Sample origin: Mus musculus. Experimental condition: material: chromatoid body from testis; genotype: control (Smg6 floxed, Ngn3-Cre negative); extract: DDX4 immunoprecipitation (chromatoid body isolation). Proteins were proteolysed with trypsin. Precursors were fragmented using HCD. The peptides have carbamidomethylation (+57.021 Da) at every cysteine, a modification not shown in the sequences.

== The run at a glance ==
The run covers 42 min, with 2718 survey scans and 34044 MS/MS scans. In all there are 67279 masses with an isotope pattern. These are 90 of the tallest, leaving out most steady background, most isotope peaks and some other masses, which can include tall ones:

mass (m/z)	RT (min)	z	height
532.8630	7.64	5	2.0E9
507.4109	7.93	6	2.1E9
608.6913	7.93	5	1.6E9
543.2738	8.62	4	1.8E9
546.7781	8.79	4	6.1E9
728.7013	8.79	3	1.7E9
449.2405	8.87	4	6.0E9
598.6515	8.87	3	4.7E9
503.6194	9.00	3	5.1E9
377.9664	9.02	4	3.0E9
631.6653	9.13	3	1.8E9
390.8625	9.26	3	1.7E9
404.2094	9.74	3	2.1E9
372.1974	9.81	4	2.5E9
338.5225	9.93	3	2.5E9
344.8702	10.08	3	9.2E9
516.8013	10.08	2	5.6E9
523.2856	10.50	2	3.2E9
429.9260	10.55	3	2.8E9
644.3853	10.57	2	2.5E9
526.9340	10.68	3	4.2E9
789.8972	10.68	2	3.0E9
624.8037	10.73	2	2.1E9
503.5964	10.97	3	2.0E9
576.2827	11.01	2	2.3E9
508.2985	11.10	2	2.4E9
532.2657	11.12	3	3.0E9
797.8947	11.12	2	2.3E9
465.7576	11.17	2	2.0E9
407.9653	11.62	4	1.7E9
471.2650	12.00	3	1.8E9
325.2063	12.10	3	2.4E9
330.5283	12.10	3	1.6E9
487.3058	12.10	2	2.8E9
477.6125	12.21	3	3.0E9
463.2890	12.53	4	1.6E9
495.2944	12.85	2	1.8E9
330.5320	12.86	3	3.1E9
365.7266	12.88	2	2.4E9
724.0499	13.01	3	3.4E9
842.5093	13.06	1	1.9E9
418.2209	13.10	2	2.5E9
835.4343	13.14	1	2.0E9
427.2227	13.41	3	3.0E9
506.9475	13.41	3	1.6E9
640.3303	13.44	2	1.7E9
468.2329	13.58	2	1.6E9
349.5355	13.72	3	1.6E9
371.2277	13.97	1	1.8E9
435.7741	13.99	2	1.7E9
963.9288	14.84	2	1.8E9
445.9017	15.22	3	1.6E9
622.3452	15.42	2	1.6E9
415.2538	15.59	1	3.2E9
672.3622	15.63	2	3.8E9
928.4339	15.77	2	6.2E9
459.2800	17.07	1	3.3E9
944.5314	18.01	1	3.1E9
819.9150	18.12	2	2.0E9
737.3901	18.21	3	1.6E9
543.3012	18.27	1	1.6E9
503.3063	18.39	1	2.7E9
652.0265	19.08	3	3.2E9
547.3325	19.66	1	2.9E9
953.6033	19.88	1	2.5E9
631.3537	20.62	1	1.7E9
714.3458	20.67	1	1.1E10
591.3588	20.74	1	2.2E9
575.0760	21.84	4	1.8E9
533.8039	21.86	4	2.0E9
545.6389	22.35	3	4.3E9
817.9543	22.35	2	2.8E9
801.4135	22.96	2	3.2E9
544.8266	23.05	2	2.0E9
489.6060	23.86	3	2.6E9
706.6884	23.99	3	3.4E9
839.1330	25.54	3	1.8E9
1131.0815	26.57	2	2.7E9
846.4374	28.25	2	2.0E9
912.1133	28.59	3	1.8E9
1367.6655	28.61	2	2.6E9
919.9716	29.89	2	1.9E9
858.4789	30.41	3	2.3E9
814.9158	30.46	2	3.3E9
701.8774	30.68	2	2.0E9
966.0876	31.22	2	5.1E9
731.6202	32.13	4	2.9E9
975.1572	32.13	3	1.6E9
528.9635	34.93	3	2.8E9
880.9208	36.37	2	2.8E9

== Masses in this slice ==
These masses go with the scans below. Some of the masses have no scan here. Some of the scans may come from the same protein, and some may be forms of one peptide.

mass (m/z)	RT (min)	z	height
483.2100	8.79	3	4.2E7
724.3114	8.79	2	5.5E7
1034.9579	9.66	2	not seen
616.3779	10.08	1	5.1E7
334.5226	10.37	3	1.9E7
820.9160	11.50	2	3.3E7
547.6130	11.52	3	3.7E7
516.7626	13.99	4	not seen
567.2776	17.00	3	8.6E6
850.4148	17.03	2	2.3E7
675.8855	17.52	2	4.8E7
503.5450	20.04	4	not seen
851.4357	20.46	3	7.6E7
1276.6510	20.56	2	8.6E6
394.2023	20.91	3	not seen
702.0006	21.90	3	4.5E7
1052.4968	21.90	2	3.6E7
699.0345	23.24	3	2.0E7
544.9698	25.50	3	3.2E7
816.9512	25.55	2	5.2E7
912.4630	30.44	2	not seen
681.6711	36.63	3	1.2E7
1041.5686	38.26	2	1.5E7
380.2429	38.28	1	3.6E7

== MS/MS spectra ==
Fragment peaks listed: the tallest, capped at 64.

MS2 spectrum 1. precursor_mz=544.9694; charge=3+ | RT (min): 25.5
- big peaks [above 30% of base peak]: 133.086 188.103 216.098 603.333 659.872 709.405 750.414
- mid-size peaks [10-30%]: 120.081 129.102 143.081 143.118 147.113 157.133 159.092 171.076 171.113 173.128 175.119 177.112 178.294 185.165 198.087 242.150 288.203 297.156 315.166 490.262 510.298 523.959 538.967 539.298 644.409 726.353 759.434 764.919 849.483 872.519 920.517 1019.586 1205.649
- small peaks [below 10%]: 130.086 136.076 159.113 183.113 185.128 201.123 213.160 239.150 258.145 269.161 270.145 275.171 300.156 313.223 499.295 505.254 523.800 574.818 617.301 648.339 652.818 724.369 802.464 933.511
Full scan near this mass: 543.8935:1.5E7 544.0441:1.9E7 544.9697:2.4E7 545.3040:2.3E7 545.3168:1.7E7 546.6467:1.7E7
Assignments:
y(1) +K	147.113
y(2) +Q	275.171
y(5) +KQL	644.409
y(6) +D	759.434
y(7) +I	872.519
y(8) +F	1019.586
y(8)^2	510.298
y(9)^2 +E	574.818
y(10) +G	1205.649
y(10)^2	603.333
y(11)^2 +L	659.872
y(12)^2 +V	709.405
b(2) +NT	216.098
b(3) +V	315.166
y(1)-18	129.102
y(1)-17	130.086
y(2)-17	258.145
b(2)-18	198.087
b(3)-18	297.156
a(2)	188.103
precursor-18^3	538.967
precursor-17^3	539.298
internal-LG-28	143.118
internal-LG	171.113
internal-TV-28	173.128
internal-TV-18	183.113
internal-VL-28	185.165
internal-TV	201.123
internal-VL	213.160
internal-QL	242.150
internal-LGE	300.156
F immonium	120.081
Potential peptides:
- NTVLGEFIDKQLQK - secure, 99%
From: Pyridoxal phosphate phosphatase PHOSPHO2 (Phospho2, Q9D9M5)

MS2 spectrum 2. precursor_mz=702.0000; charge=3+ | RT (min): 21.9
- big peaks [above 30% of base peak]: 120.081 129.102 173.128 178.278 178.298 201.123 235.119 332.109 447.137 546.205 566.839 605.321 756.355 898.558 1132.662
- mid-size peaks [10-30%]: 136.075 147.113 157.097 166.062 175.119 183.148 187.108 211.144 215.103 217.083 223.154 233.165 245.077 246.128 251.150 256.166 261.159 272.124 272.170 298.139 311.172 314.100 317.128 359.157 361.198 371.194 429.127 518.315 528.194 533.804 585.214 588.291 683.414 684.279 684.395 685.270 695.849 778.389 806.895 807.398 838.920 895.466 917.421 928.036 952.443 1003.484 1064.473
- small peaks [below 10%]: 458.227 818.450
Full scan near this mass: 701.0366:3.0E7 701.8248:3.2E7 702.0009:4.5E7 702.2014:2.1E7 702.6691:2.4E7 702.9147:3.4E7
Assignments:
y(1) +R	175.119
y(2) +P	272.170
y(7)	917.421
y(8) +F	1064.473
y(12)^2	756.355
y(16)^2	952.443
b(2) +SL	201.123
b(4)-18	311.172
a(2)	173.128
F immonium	120.081
Y immonium	136.075
Potential peptides:
- SLAGYTPVNHFWDQSEPR - probable, 90%
From: Intraflagellar transport protein 140 homolog (Ift140, E9PY46)

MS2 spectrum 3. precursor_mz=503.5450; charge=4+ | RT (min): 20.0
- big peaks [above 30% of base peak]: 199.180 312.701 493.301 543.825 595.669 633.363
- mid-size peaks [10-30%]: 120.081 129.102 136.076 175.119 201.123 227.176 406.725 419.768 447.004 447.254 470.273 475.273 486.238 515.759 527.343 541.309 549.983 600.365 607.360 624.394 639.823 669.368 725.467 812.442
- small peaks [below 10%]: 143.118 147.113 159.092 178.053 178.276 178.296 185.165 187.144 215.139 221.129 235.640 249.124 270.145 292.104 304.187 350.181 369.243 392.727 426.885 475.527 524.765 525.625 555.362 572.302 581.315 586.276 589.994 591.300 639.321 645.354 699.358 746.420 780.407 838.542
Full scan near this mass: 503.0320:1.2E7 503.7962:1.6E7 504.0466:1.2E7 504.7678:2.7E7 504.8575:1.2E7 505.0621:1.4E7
Assignments:
y(1) +R	175.119
y(4) +PVR	527.343
y(5) +P	624.394
y(5)^2	312.701
y(6)^2 +L	369.243
y(7)^2 +T	419.768
y(8)^2 +F	493.301
y(9)^2 +T	543.825
y(10)^2 +I	600.365
y(12)^2 +YE	746.420
y(13)^3 +R	549.983
y(14)^3 +H	595.669
y(14)^4	447.004
y(15)^3 +L	633.363
y(15)^4	475.273
b(2) +IL	227.176
b(6)	812.442
b(6)^2	406.725
y(5)-17^2	304.187
a(2)	199.180
internal-IT-28	187.144
internal-IT	215.139
internal-TF-28	221.129
internal-TF	249.124
internal-HRYE	586.276
F immonium	120.081
Y immonium	136.076
y(14)^4 M+1	447.254
y(15)^4 M+1	475.527
Potential peptides:
- ILHRYEITFTLPPVRR - secure, 99%
From: Adipose-secreted signaling protein (Adissp, Q9D1K7)

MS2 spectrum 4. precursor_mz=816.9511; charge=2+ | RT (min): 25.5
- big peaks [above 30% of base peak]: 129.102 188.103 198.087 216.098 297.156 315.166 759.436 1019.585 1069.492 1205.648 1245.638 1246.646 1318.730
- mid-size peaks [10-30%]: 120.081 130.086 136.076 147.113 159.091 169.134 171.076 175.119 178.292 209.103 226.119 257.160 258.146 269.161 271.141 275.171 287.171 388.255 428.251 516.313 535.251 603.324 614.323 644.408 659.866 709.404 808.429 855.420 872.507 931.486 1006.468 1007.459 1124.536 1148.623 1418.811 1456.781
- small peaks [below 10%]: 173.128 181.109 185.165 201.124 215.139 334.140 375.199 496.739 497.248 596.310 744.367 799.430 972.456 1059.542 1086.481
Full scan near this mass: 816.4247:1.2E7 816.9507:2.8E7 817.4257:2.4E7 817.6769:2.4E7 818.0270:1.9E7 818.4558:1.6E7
Same neutral mass as scan 1, in a different charge state and at about the same time. The peaks in common include scan 1's y(5), y(6), y(7), y(8), y(10), y(10)^2, y(11)^2 and y(12)^2.
Assignments:
y(1) +K	147.113
y(2) +Q	275.171
y(3) +L	388.255
y(4) +Q	516.313
y(5) +K	644.408
y(6) +D	759.436
y(7) +I	872.507
y(8) +F	1019.585
y(9) +E	1148.623
y(10) +G	1205.648
y(10)^2	603.324
y(11) +L	1318.730
y(11)^2	659.866
y(12)^2 +V	709.404
b(2) +NT	216.098
b(3) +V	315.166
b(4) +L	428.251
b(6) +GE	614.323
b(11)	1245.638
y(1)-18	129.102
y(1)-17	130.086
y(2)-18	257.160
y(2)-17	258.146
b(2)-18	198.087
b(3)-18	297.156
b(6)-18	596.310
b(7)-17	744.367
b(9)-17	972.456
a(2)	188.103
a(3)	287.171
precursor-17^2	808.429
internal-TV-28	173.128
internal-TV	201.124
internal-GEF	334.140
F immonium	120.081
b(11) M+1	1246.646
Potential peptides:
- NTVLGEFIDKQLQK - secure, 99%
From: Pyridoxal phosphate phosphatase PHOSPHO2 (Phospho2, Q9D9M5)

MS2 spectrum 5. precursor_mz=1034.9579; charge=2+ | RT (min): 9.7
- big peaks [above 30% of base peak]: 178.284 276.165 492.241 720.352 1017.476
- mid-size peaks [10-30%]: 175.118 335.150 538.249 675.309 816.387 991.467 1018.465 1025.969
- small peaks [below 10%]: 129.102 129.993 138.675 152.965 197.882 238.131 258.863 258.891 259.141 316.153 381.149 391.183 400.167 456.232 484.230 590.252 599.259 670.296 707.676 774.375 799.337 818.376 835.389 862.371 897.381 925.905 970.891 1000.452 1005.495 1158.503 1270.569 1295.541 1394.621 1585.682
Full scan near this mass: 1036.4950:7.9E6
Assignments:
y(3) +DEK	391.183
y(4) +F	538.249
y(5) +H	675.309
y(6) +V	774.375
y(11)	1270.569
y(14) +DAE	1585.682
y(17)^2 +AGH	925.905
b(5)	484.230
b(6) +D	599.259
b(7) +A	670.296
b(8) +E	799.337
b(12)	1158.503
b(13) +H	1295.541
b(14) +V	1394.621
b(17)^2 +HFD	897.381
y(1)-18	129.102
a(5)	456.232
precursor-18^2	1025.969
Potential peptides:
- FAAGHDAEGSQSHVHFDEK - secure, 99%
From: Adipose-secreted signaling protein (Adissp, Q9D1K7)

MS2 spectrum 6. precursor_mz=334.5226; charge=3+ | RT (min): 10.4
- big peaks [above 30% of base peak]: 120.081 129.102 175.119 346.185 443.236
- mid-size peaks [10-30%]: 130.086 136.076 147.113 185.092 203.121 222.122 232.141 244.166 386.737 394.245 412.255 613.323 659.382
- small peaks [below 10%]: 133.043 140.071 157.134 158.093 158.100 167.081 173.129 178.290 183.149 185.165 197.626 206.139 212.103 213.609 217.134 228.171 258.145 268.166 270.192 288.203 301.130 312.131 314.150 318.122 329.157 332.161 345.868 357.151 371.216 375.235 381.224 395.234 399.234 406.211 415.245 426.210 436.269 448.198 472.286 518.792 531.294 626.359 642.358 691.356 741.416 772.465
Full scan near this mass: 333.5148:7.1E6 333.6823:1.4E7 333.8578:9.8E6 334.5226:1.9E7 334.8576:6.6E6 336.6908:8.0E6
Assignments:
y(1) +R	175.119
y(2) +G	232.141
y(3) +N	346.185
y(4) +P	443.236
y(4)^2	222.122
b(2) +KV	228.171
b(4) +PS	412.255
y(1)-17	158.093
y(3)-17	329.157
y(4)-17	426.210
y(4)-17^2	213.609
b(4)-18	394.245
b(4)-18^2	197.626
internal-PS-18	167.081
internal-PS	185.092
internal-PN	212.103
internal-PSF-18	314.150
internal-PSF	332.161
F immonium	120.081
Potential peptides:
- KVPSFPNGR - secure, 99%
From: Intraflagellar transport protein 140 homolog (Ift140, E9PY46)

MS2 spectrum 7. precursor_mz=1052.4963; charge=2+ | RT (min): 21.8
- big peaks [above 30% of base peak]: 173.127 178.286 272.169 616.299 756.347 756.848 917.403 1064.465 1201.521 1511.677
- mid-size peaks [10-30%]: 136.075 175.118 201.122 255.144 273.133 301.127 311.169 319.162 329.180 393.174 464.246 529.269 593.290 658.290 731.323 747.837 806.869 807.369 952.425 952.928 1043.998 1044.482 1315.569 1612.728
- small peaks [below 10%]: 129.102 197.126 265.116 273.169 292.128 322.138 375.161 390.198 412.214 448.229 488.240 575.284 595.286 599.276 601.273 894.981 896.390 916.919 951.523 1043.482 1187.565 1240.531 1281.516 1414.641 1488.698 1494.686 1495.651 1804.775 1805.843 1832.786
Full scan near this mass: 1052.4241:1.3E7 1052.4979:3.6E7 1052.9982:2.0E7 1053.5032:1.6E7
Same neutral mass as scan 2, in a different charge state and at about the same time. Recurring here: scan 2's b(2), y(1), y(2), y(7), y(8), y(12)^2 and y(16)^2.
Assignments:
y(1) +R	175.118
y(2) +P	272.169
y(4) +SE	488.240
y(5) +Q	616.299
y(6) +D	731.323
y(7) +W	917.403
y(8) +F	1064.465
y(9) +H	1201.521
y(9)^2	601.273
y(10) +N	1315.569
y(10)^2	658.290
y(11) +V	1414.641
y(12) +P	1511.677
y(12)^2	756.347
y(13) +T	1612.728
y(13)^2	806.869
y(16)^2 +AGY	952.425
b(2) +SL	201.122
b(4) +AG	329.180
b(6) +YT	593.290
b(11)	1187.565
b(13) +WD	1488.698
b(16) +QSE	1832.786
b(16)^2	916.919
y(2)-17	255.144
y(5)-17	599.276
y(12)-17	1494.686
y(12)-17^2	747.837
b(4)-18	311.169
b(6)-18	575.284
a(2)	173.127
precursor-18^2	1043.482
internal-PV	197.126
internal-YT	265.116
internal-AGY	292.128
internal-GYT	322.138
internal-AGYT	393.174
internal-TPVN	412.214
internal-PVNH	448.229
Y immonium	136.075
y(12)^2 M+1	756.848
y(13)^2 M+1	807.369
y(16)^2 M+1	952.928
Potential peptides:
- SLAGYTPVNHFWDQSEPR - secure, 99%
From: Intraflagellar transport protein 140 homolog (Ift140, E9PY46)

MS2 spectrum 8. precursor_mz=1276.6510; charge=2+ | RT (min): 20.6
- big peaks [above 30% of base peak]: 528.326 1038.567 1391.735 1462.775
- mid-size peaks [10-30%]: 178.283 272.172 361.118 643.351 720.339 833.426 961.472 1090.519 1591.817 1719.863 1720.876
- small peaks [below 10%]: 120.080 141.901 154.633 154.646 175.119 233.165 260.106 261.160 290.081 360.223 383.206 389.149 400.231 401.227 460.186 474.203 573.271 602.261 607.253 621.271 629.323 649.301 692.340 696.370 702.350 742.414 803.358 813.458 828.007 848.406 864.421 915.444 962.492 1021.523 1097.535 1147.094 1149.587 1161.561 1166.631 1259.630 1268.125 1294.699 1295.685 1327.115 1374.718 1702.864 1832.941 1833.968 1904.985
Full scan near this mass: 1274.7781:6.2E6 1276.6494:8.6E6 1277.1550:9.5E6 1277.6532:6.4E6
Assignments:
y(1) +R	175.119
y(2) +P	272.172
y(3) +Q	400.231
y(4) +K	528.326
y(5) +D	643.351
y(6) +V	742.414
y(7) +A	813.458
y(9) +PQ	1038.567
y(10) +Q	1166.631
y(12) +GA	1294.699
y(13) +P	1391.735
y(13)^2	696.370
y(14) +A	1462.775
y(15) +E	1591.817
y(16) +Q	1719.863
y(17) +L	1832.941
b(2) +LF	261.160
b(3) +V	360.223
b(5) +CE	649.301
b(6) +A	720.339
b(7) +L	833.426
b(8) +Q	961.472
b(9) +E	1090.519
b(10) +A	1161.561
y(3)-17	383.206
y(10)-17	1149.587
y(13)-17	1374.718
y(16)-17	1702.864
a(2)	233.165
a(6)	692.340
precursor-17^2	1268.125
internal-VC	260.106
internal-CE	290.081
internal-CEA	361.118
internal-VCE	389.149
internal-VCEA	460.186
internal-CEAL	474.203
F immonium	120.080
y(16) M+1	1720.876
Potential peptides:
- LFVCEALQEAPGAQPQAVDKQPR - secure, 99%
From: Intraflagellar transport protein 140 homolog (Ift140, E9PY46)

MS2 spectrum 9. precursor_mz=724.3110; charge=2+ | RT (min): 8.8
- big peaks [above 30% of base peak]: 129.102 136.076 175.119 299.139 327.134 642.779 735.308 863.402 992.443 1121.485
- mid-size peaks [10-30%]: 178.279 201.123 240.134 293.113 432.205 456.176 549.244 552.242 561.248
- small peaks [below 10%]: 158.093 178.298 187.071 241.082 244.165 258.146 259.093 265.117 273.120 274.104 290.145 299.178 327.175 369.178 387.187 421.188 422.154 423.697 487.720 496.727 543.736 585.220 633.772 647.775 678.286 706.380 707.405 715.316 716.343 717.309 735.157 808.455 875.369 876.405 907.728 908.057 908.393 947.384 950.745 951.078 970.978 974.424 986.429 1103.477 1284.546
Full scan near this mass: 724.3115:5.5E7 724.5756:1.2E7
Assignments:
y(1) +R	175.119
y(2) +D	290.145
y(3) +M	421.188
y(4) +Q	549.244
y(5) +E	678.286
y(6) +G	735.308
y(7) +K	863.402
y(7)^2	432.205
y(8) +E	992.443
y(8)^2	496.727
y(9) +E	1121.485
y(9)^2	561.248
y(10) +Y	1284.546
y(10)^2	642.779
b(2) +YY	327.134
b(3) +E	456.176
b(4) +E	585.220
y(1)-17	158.093
y(2)-17	273.120
y(8)-18^2	487.720
y(9)-18	1103.477
y(9)-18^2	552.242
y(10)-18^2	633.772
a(2)	299.139
internal-GE	187.071
internal-EK-18	240.134
internal-EE-18	241.082
internal-EK	258.146
internal-EE	259.093
internal-YE-28	265.117
internal-YE	293.113
internal-EEK-18	369.178
internal-EEK	387.187
internal-YEE	422.154
Y immonium	136.076
Potential peptides:
- YYEEKGEQMDR - secure, 99%
From: Intraflagellar transport protein 140 homolog (Ift140, E9PY46)

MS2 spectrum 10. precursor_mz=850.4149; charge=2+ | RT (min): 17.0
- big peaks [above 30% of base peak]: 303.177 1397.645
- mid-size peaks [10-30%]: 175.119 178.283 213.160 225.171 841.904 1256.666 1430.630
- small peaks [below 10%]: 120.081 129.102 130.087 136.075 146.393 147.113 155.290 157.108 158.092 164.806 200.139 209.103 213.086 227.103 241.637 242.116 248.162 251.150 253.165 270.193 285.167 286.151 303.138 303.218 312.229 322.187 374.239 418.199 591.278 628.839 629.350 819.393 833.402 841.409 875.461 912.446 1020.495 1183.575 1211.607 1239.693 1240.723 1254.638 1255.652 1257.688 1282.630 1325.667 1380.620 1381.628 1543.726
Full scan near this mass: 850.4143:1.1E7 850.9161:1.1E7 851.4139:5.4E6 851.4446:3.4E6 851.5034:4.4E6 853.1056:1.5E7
Assignments:
y(1) +R	175.119
y(2) +Q	303.177
y(3) +D	418.199
y(12)	1430.630
y(13) +L	1543.726
b(2) +RL	270.193
b(9)	1020.495
b(10) +Y	1183.575
b(11) +V	1282.630
b(12) +D	1397.645
y(1)-18	157.108
y(1)-17	158.092
y(2)-18	285.167
y(2)-17	286.151
b(2)-17	253.165
b(12)-17	1380.620
a(11)	1254.638
precursor-18^2	841.409
precursor-17^2	841.904
Y immonium	136.075
b(12)-17 M+1	1381.628
Potential peptides:
- RLPSANMSYYVDQR - secure, 99%
From: Intraflagellar transport protein 140 homolog (Ift140, E9PY46)

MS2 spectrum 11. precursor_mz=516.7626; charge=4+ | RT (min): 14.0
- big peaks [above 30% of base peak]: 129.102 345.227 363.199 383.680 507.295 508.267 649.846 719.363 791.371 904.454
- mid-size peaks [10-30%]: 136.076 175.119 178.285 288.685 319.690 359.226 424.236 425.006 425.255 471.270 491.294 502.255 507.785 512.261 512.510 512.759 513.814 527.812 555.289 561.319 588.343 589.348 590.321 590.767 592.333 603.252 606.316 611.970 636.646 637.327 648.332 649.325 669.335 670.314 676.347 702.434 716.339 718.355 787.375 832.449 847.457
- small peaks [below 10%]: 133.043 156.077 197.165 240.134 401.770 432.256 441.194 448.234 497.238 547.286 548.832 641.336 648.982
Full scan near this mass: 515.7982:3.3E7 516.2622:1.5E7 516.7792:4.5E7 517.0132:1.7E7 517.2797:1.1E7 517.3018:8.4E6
Assignments:
y(1) +R	175.119
y(3) +ST	363.199
y(4) +K	491.294
y(5) +D	606.316
y(6)^2 +C	383.680
y(7)^2 +D	441.194
y(10)^2 +GLE	590.767
y(16)^3	636.646
b(5)^2	319.690
b(8)^2 +FVG	471.270
b(9)^2 +L	527.812
b(10)^2 +E	592.333
b(11)^2 +D	649.846
b(13)^2 +CD	787.375
b(11)-17^2	641.336
precursor-18^4	512.261
precursor-17^4	512.510
C(cam) immonium	133.043
precursor-17^4 M+1	512.759
Potential peptides:
- RPLRDFVGLEDCDKSTR - secure, 99%
From: Intraflagellar transport protein 140 homolog (Ift140, E9PY46)
Likely co-fragmented peptide: HGKAPILIATDVASR (3+), giving y(4) 432.256, y(5) 547.286, y(6) 648.332, y(8) 832.449

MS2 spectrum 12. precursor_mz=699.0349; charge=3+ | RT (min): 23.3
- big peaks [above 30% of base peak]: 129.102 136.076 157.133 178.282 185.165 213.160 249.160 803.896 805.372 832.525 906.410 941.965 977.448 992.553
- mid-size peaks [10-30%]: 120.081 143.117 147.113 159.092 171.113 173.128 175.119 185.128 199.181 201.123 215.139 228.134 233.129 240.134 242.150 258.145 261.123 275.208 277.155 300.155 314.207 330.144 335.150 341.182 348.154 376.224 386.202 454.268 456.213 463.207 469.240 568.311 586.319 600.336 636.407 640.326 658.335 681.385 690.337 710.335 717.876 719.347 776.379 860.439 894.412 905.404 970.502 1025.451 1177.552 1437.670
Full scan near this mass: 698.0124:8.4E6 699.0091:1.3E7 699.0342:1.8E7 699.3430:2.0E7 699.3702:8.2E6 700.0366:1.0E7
Assignments:
y(1) +K	147.113
y(2) +K	275.208
y(5) +TFL	636.407
y(7) +PV	832.525
y(8) +C	992.553
y(13)^2	717.876
y(15)^2 +GD	803.896
y(16)^2 +I	860.439
y(17)^2 +Y	941.965
b(2) +IV	213.160
b(3) +Y	376.224
y(1)-18	129.102
a(2)	185.165
F immonium	120.081
Y immonium	136.076
Potential peptides:
- IVYIGDGGNDVCPVTFLKK - secure, 99%
From: Pyridoxal phosphate phosphatase PHOSPHO2 (Phospho2, Q9D9M5)

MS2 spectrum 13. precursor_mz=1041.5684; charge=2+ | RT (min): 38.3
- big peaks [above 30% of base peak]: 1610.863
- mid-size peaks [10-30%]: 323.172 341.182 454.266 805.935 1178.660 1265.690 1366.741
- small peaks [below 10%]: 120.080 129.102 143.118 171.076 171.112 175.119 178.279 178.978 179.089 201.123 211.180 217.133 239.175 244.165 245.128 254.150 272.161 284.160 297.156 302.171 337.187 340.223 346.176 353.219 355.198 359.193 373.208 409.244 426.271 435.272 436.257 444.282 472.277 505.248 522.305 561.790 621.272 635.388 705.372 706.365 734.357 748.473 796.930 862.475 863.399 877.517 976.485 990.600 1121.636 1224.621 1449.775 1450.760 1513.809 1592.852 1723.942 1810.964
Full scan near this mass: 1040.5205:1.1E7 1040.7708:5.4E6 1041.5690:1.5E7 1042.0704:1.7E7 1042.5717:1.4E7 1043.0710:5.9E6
Assignments:
y(1) +R	175.119
y(3) +FL	435.272
y(4) +S	522.305
y(5) +L	635.388
y(6) +L	748.473
y(7) +E	877.517
y(8) +I	990.600
y(9) +M	1121.636
y(10) +G	1178.660
y(11) +S	1265.690
y(12) +T	1366.741
y(13) +F	1513.809
y(14) +P	1610.863
y(14)^2	805.935
y(15) +L	1723.942
y(15)^2	862.475
y(16) +S	1810.964
b(2) +AV	171.112
b(3) +T	272.161
b(4) +S	359.193
b(5) +L	472.277
y(14)-18	1592.852
y(14)-18^2	796.930
b(3)-18	254.150
b(4)-18	341.182
b(5)-18	454.266
a(2)	143.118
a(3)	244.165
a(5)	444.282
internal-VT	201.123
internal-PF-28	217.133
internal-PF	245.128
internal-TSL-18	284.160
internal-TSL	302.171
internal-PFT	346.176
internal-PFTSGM	621.272
F immonium	120.080
Potential peptides:
- AVTSLPFTSGMIELLSFLR - secure, 99%
From: Pyridoxal phosphate phosphatase PHOSPHO2 (Phospho2, Q9D9M5)

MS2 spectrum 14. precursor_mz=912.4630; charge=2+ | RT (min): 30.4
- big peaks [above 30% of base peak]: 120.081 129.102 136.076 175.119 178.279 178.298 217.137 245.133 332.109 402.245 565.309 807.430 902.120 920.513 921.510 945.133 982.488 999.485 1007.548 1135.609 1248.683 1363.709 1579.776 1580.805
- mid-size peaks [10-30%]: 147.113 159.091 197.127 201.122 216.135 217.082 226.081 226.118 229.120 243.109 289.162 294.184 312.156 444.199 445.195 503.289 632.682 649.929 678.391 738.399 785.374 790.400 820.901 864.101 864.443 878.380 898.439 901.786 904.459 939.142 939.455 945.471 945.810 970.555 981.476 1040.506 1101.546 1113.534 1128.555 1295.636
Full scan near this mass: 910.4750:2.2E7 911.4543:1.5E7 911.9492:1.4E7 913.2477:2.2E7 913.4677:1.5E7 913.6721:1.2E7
Assignments:
y(1) +R	175.119
y(2) +N	289.162
y(3) +I	402.245
y(4) +Y	565.309
y(5) +L	678.391
y(6) +E	807.430
y(7) +L	920.513
y(8) +S	1007.548
y(9) +Q	1135.609
y(10) +L	1248.683
y(11) +D	1363.709
y(13) +SE	1579.776
y(13)^2	790.400
b(2) +ML	245.133
b(9)-18	999.485
a(2)	217.137
internal-SED	332.109
Y immonium	136.076
y(7) M+1	921.510
Potential peptides:
- MLSEDLQSLELYINR - secure, 99%
From: Intraflagellar transport protein 140 homolog (Ift140, E9PY46)

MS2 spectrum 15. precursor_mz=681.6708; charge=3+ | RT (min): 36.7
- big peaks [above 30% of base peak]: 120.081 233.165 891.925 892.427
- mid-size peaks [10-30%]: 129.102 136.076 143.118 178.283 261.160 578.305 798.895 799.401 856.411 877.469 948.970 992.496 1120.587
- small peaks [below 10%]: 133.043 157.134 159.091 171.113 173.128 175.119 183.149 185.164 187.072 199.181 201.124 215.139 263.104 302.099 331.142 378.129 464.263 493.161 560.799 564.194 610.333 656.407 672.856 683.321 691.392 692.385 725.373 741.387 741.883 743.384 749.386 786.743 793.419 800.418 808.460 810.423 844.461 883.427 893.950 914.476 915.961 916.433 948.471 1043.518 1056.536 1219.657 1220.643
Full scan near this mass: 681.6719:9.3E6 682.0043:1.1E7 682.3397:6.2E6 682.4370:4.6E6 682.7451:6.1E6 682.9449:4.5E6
Assignments:
y(1) +R	175.119
y(4) +AAF	464.263
y(5) +N	578.305
y(6) +I	691.392
y(7) +W	877.469
y(8) +D	992.496
y(9) +K	1120.587
y(9)^2	560.799
y(10) +V	1219.657
y(10)^2	610.333
y(12)^2 +FD	741.387
y(13)^2 +D	798.895
y(14)^2 +D	856.411
y(15)^2 +A	891.925
y(16)^2 +L	948.471
b(2) +FL	261.160
a(2)	233.165
internal-AD	187.072
internal-DF	263.104
internal-ADD	302.099
internal-DDF	378.129
internal-DDFD	493.161
F immonium	120.081
W immonium	159.091
y(12)^2 M+1	741.883
y(13)^2 M+1	799.401
y(15)^2 M+1	892.427
y(16)^2 M+1	948.970
Potential peptides:
- FLADDFDVKDWINAAFR - secure, 99%
From: Conserved oligomeric Golgi complex subunit 7 (Cog7, Q3UM29)

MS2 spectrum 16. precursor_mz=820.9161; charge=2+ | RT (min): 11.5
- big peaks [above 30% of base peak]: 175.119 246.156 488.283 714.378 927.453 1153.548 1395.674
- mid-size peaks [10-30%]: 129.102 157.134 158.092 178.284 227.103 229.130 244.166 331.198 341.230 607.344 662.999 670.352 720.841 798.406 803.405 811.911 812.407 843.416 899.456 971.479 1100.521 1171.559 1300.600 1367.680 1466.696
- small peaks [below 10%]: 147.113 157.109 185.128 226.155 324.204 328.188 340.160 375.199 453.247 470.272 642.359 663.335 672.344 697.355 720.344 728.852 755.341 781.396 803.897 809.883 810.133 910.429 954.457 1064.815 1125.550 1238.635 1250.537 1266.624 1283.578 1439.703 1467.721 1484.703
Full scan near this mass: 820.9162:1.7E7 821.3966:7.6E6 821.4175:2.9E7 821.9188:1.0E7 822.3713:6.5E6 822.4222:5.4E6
Assignments:
y(1) +R	175.119
y(2) +A	246.156
y(3) +E	375.199
y(4) +L	488.283
y(6) +PE	714.378
y(7) +E	843.416
y(8) +Q	971.479
y(9) +E	1100.521
y(10) +A	1171.559
y(11) +E	1300.600
y(12)^2 +R	728.852
b(2) +AL	185.128
b(3) +R	341.230
b(4) +E	470.272
b(6) +AE	670.352
b(7) +Q	798.406
b(8) +E	927.453
b(10) +PE	1153.548
b(11) +L	1266.624
b(12) +E	1395.674
y(1)-18	157.109
y(1)-17	158.092
y(2)-17	229.130
y(6)-17	697.355
y(8)-17	954.457
y(11)-17	1283.578
y(12)-17^2	720.344
b(3)-17	324.204
b(4)-17	453.247
b(8)-17	910.429
a(2)	157.134
a(6)	642.359
a(8)	899.456
a(10)	1125.550
a(11)	1238.635
a(12)	1367.680
precursor-18^2	811.911
precursor-17^2	812.407
internal-EP	227.103
y(12)-17^2 M+1	720.841
Potential peptides:
- ALREAEQEPELEAR - secure, 99%
From: Intraflagellar transport protein 140 homolog (Ift140, E9PY46)

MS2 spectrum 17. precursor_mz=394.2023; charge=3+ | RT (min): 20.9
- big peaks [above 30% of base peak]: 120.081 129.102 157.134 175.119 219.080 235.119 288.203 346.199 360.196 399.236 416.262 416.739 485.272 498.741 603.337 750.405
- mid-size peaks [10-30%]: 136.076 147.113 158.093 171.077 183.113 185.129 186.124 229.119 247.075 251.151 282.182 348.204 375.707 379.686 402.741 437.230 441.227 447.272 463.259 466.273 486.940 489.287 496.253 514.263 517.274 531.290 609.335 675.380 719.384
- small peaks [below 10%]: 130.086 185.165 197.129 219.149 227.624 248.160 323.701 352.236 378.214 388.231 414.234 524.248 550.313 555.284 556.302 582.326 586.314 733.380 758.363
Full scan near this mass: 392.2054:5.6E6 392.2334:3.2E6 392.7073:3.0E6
Assignments:
y(1) +K	147.113
y(4) +NWR	603.337
y(5) +F	750.405
y(5)^2	375.707
y(6)^2 +M	441.227
y(7)^2 +D	498.741
y(8)^2 +L	555.284
b(2) +AL	185.129
y(1)-18	129.102
y(1)-17	130.086
y(4)-17	586.314
y(5)-17	733.380
a(2)	157.134
F immonium	120.081
Potential peptides:
- ALDMFNWRK - secure, 99%
From: Intraflagellar transport protein 140 homolog (Ift140, E9PY46)

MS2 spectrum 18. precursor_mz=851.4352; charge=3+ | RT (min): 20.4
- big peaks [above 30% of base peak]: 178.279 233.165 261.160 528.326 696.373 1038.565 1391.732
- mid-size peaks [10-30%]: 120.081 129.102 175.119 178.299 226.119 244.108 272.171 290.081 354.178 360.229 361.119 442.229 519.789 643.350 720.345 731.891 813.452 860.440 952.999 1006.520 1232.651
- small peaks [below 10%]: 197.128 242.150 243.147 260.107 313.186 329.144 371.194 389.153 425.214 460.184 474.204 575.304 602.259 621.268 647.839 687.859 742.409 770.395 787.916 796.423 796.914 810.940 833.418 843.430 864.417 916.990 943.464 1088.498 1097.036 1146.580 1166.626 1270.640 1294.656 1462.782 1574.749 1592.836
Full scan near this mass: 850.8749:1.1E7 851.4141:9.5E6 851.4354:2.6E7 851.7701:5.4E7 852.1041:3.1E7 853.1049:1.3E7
Same neutral mass as scan 8, in a different charge state and at about the same time. Recurring here: scan 8's y(5), y(6), y(7), y(9), y(10), y(13), y(13)^2 and y(14).
Assignments:
y(1) +R	175.119
y(2) +P	272.171
y(4) +KQ	528.326
y(5) +D	643.350
y(6) +V	742.409
y(7) +A	813.452
y(9) +PQ	1038.565
y(9)^2	519.789
y(10) +Q	1166.626
y(12)^2 +GA	647.839
y(13) +P	1391.732
y(13)^2	696.373
y(14) +A	1462.782
y(14)^2	731.891
y(15)^2 +E	796.423
y(16)^2 +Q	860.440
y(17)^2 +L	916.990
y(20)^2 +CEA	1097.036
y(21)^2 +V	1146.580
b(2) +LF	261.160
b(3) +V	360.229
b(6) +CEA	720.345
b(7) +L	833.418
y(10)-17^2	575.304
y(13)-17^2	687.859
b(2)-18	243.147
b(8)-18	943.464
a(2)	233.165
internal-QP	226.119
internal-LQ	242.150
internal-VC	260.107
internal-CE	290.081
internal-ALQ	313.186
internal-QEA	329.144
internal-QPQ	354.178
internal-CEA	361.119
internal-LQE	371.194
internal-AQPQ	425.214
internal-EALQ	442.229
internal-VCEA	460.184
internal-CEAL	474.204
F immonium	120.081
Potential peptides:
- LFVCEALQEAPGAQPQAVDKQPR - secure, 99%
From: Intraflagellar transport protein 140 homolog (Ift140, E9PY46)

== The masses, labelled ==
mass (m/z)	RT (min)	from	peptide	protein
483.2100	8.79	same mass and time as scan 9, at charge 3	YYEEKGEQMDR	Ift140
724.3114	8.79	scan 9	YYEEKGEQMDR	Ift140
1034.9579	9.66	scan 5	FAAGHDAEGSQSHVHFDEK	Adissp
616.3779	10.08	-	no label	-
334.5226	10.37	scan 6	KVPSFPNGR	Ift140
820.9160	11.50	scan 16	ALREAEQEPELEAR	Ift140
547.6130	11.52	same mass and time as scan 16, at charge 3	ALREAEQEPELEAR	Ift140
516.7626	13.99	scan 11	RPLRDFVGLEDCDKSTR	Ift140
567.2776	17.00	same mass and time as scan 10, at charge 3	RLPSANMSYYVDQR	Ift140
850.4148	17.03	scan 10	RLPSANMSYYVDQR	Ift140
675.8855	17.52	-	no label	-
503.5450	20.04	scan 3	ILHRYEITFTLPPVRR	Adissp
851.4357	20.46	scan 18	LFVCEALQEAPGAQPQAVDKQPR	Ift140
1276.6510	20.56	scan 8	LFVCEALQEAPGAQPQAVDKQPR	Ift140
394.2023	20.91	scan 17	ALDMFNWRK	Ift140
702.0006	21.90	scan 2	SLAGYTPVNHFWDQSEPR	Ift140
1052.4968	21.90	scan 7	SLAGYTPVNHFWDQSEPR	Ift140
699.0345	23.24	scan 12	IVYIGDGGNDVCPVTFLKK	Phospho2
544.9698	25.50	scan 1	NTVLGEFIDKQLQK	Phospho2
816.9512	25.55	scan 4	NTVLGEFIDKQLQK	Phospho2
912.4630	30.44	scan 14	MLSEDLQSLELYINR	Ift140
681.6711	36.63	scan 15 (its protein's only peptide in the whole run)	FLADDFDVKDWINAAFR	Cog7 (rests on one peptide)
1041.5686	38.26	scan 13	AVTSLPFTSGMIELLSFLR	Phospho2
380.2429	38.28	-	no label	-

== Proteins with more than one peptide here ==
- Scans 1, 4, 12 and 13: 3 peptides of Pyridoxal phosphate phosphatase PHOSPHO2 (Phospho2, Q9D9M5). These scans cover residues 68-86, 154-167 and 174-192 of its 241 residues.
- Scans 2, 6, 7, 8, 9, 10, 11, 14, 16, 17 and 18: 9 peptides of Intraflagellar transport protein 140 homolog (Ift140, E9PY46). These scans cover residues 180-188, 353-361, 642-682, 758-774, 836-849, 938-952, 1074-1084 and 1406-1419 of its 1464 residues.
- Scans 3 and 5: 2 peptides of Adipose-secreted signaling protein (Adissp, Q9D1K7). These scans cover residues 17-35 and 60-75 of its 174 residues.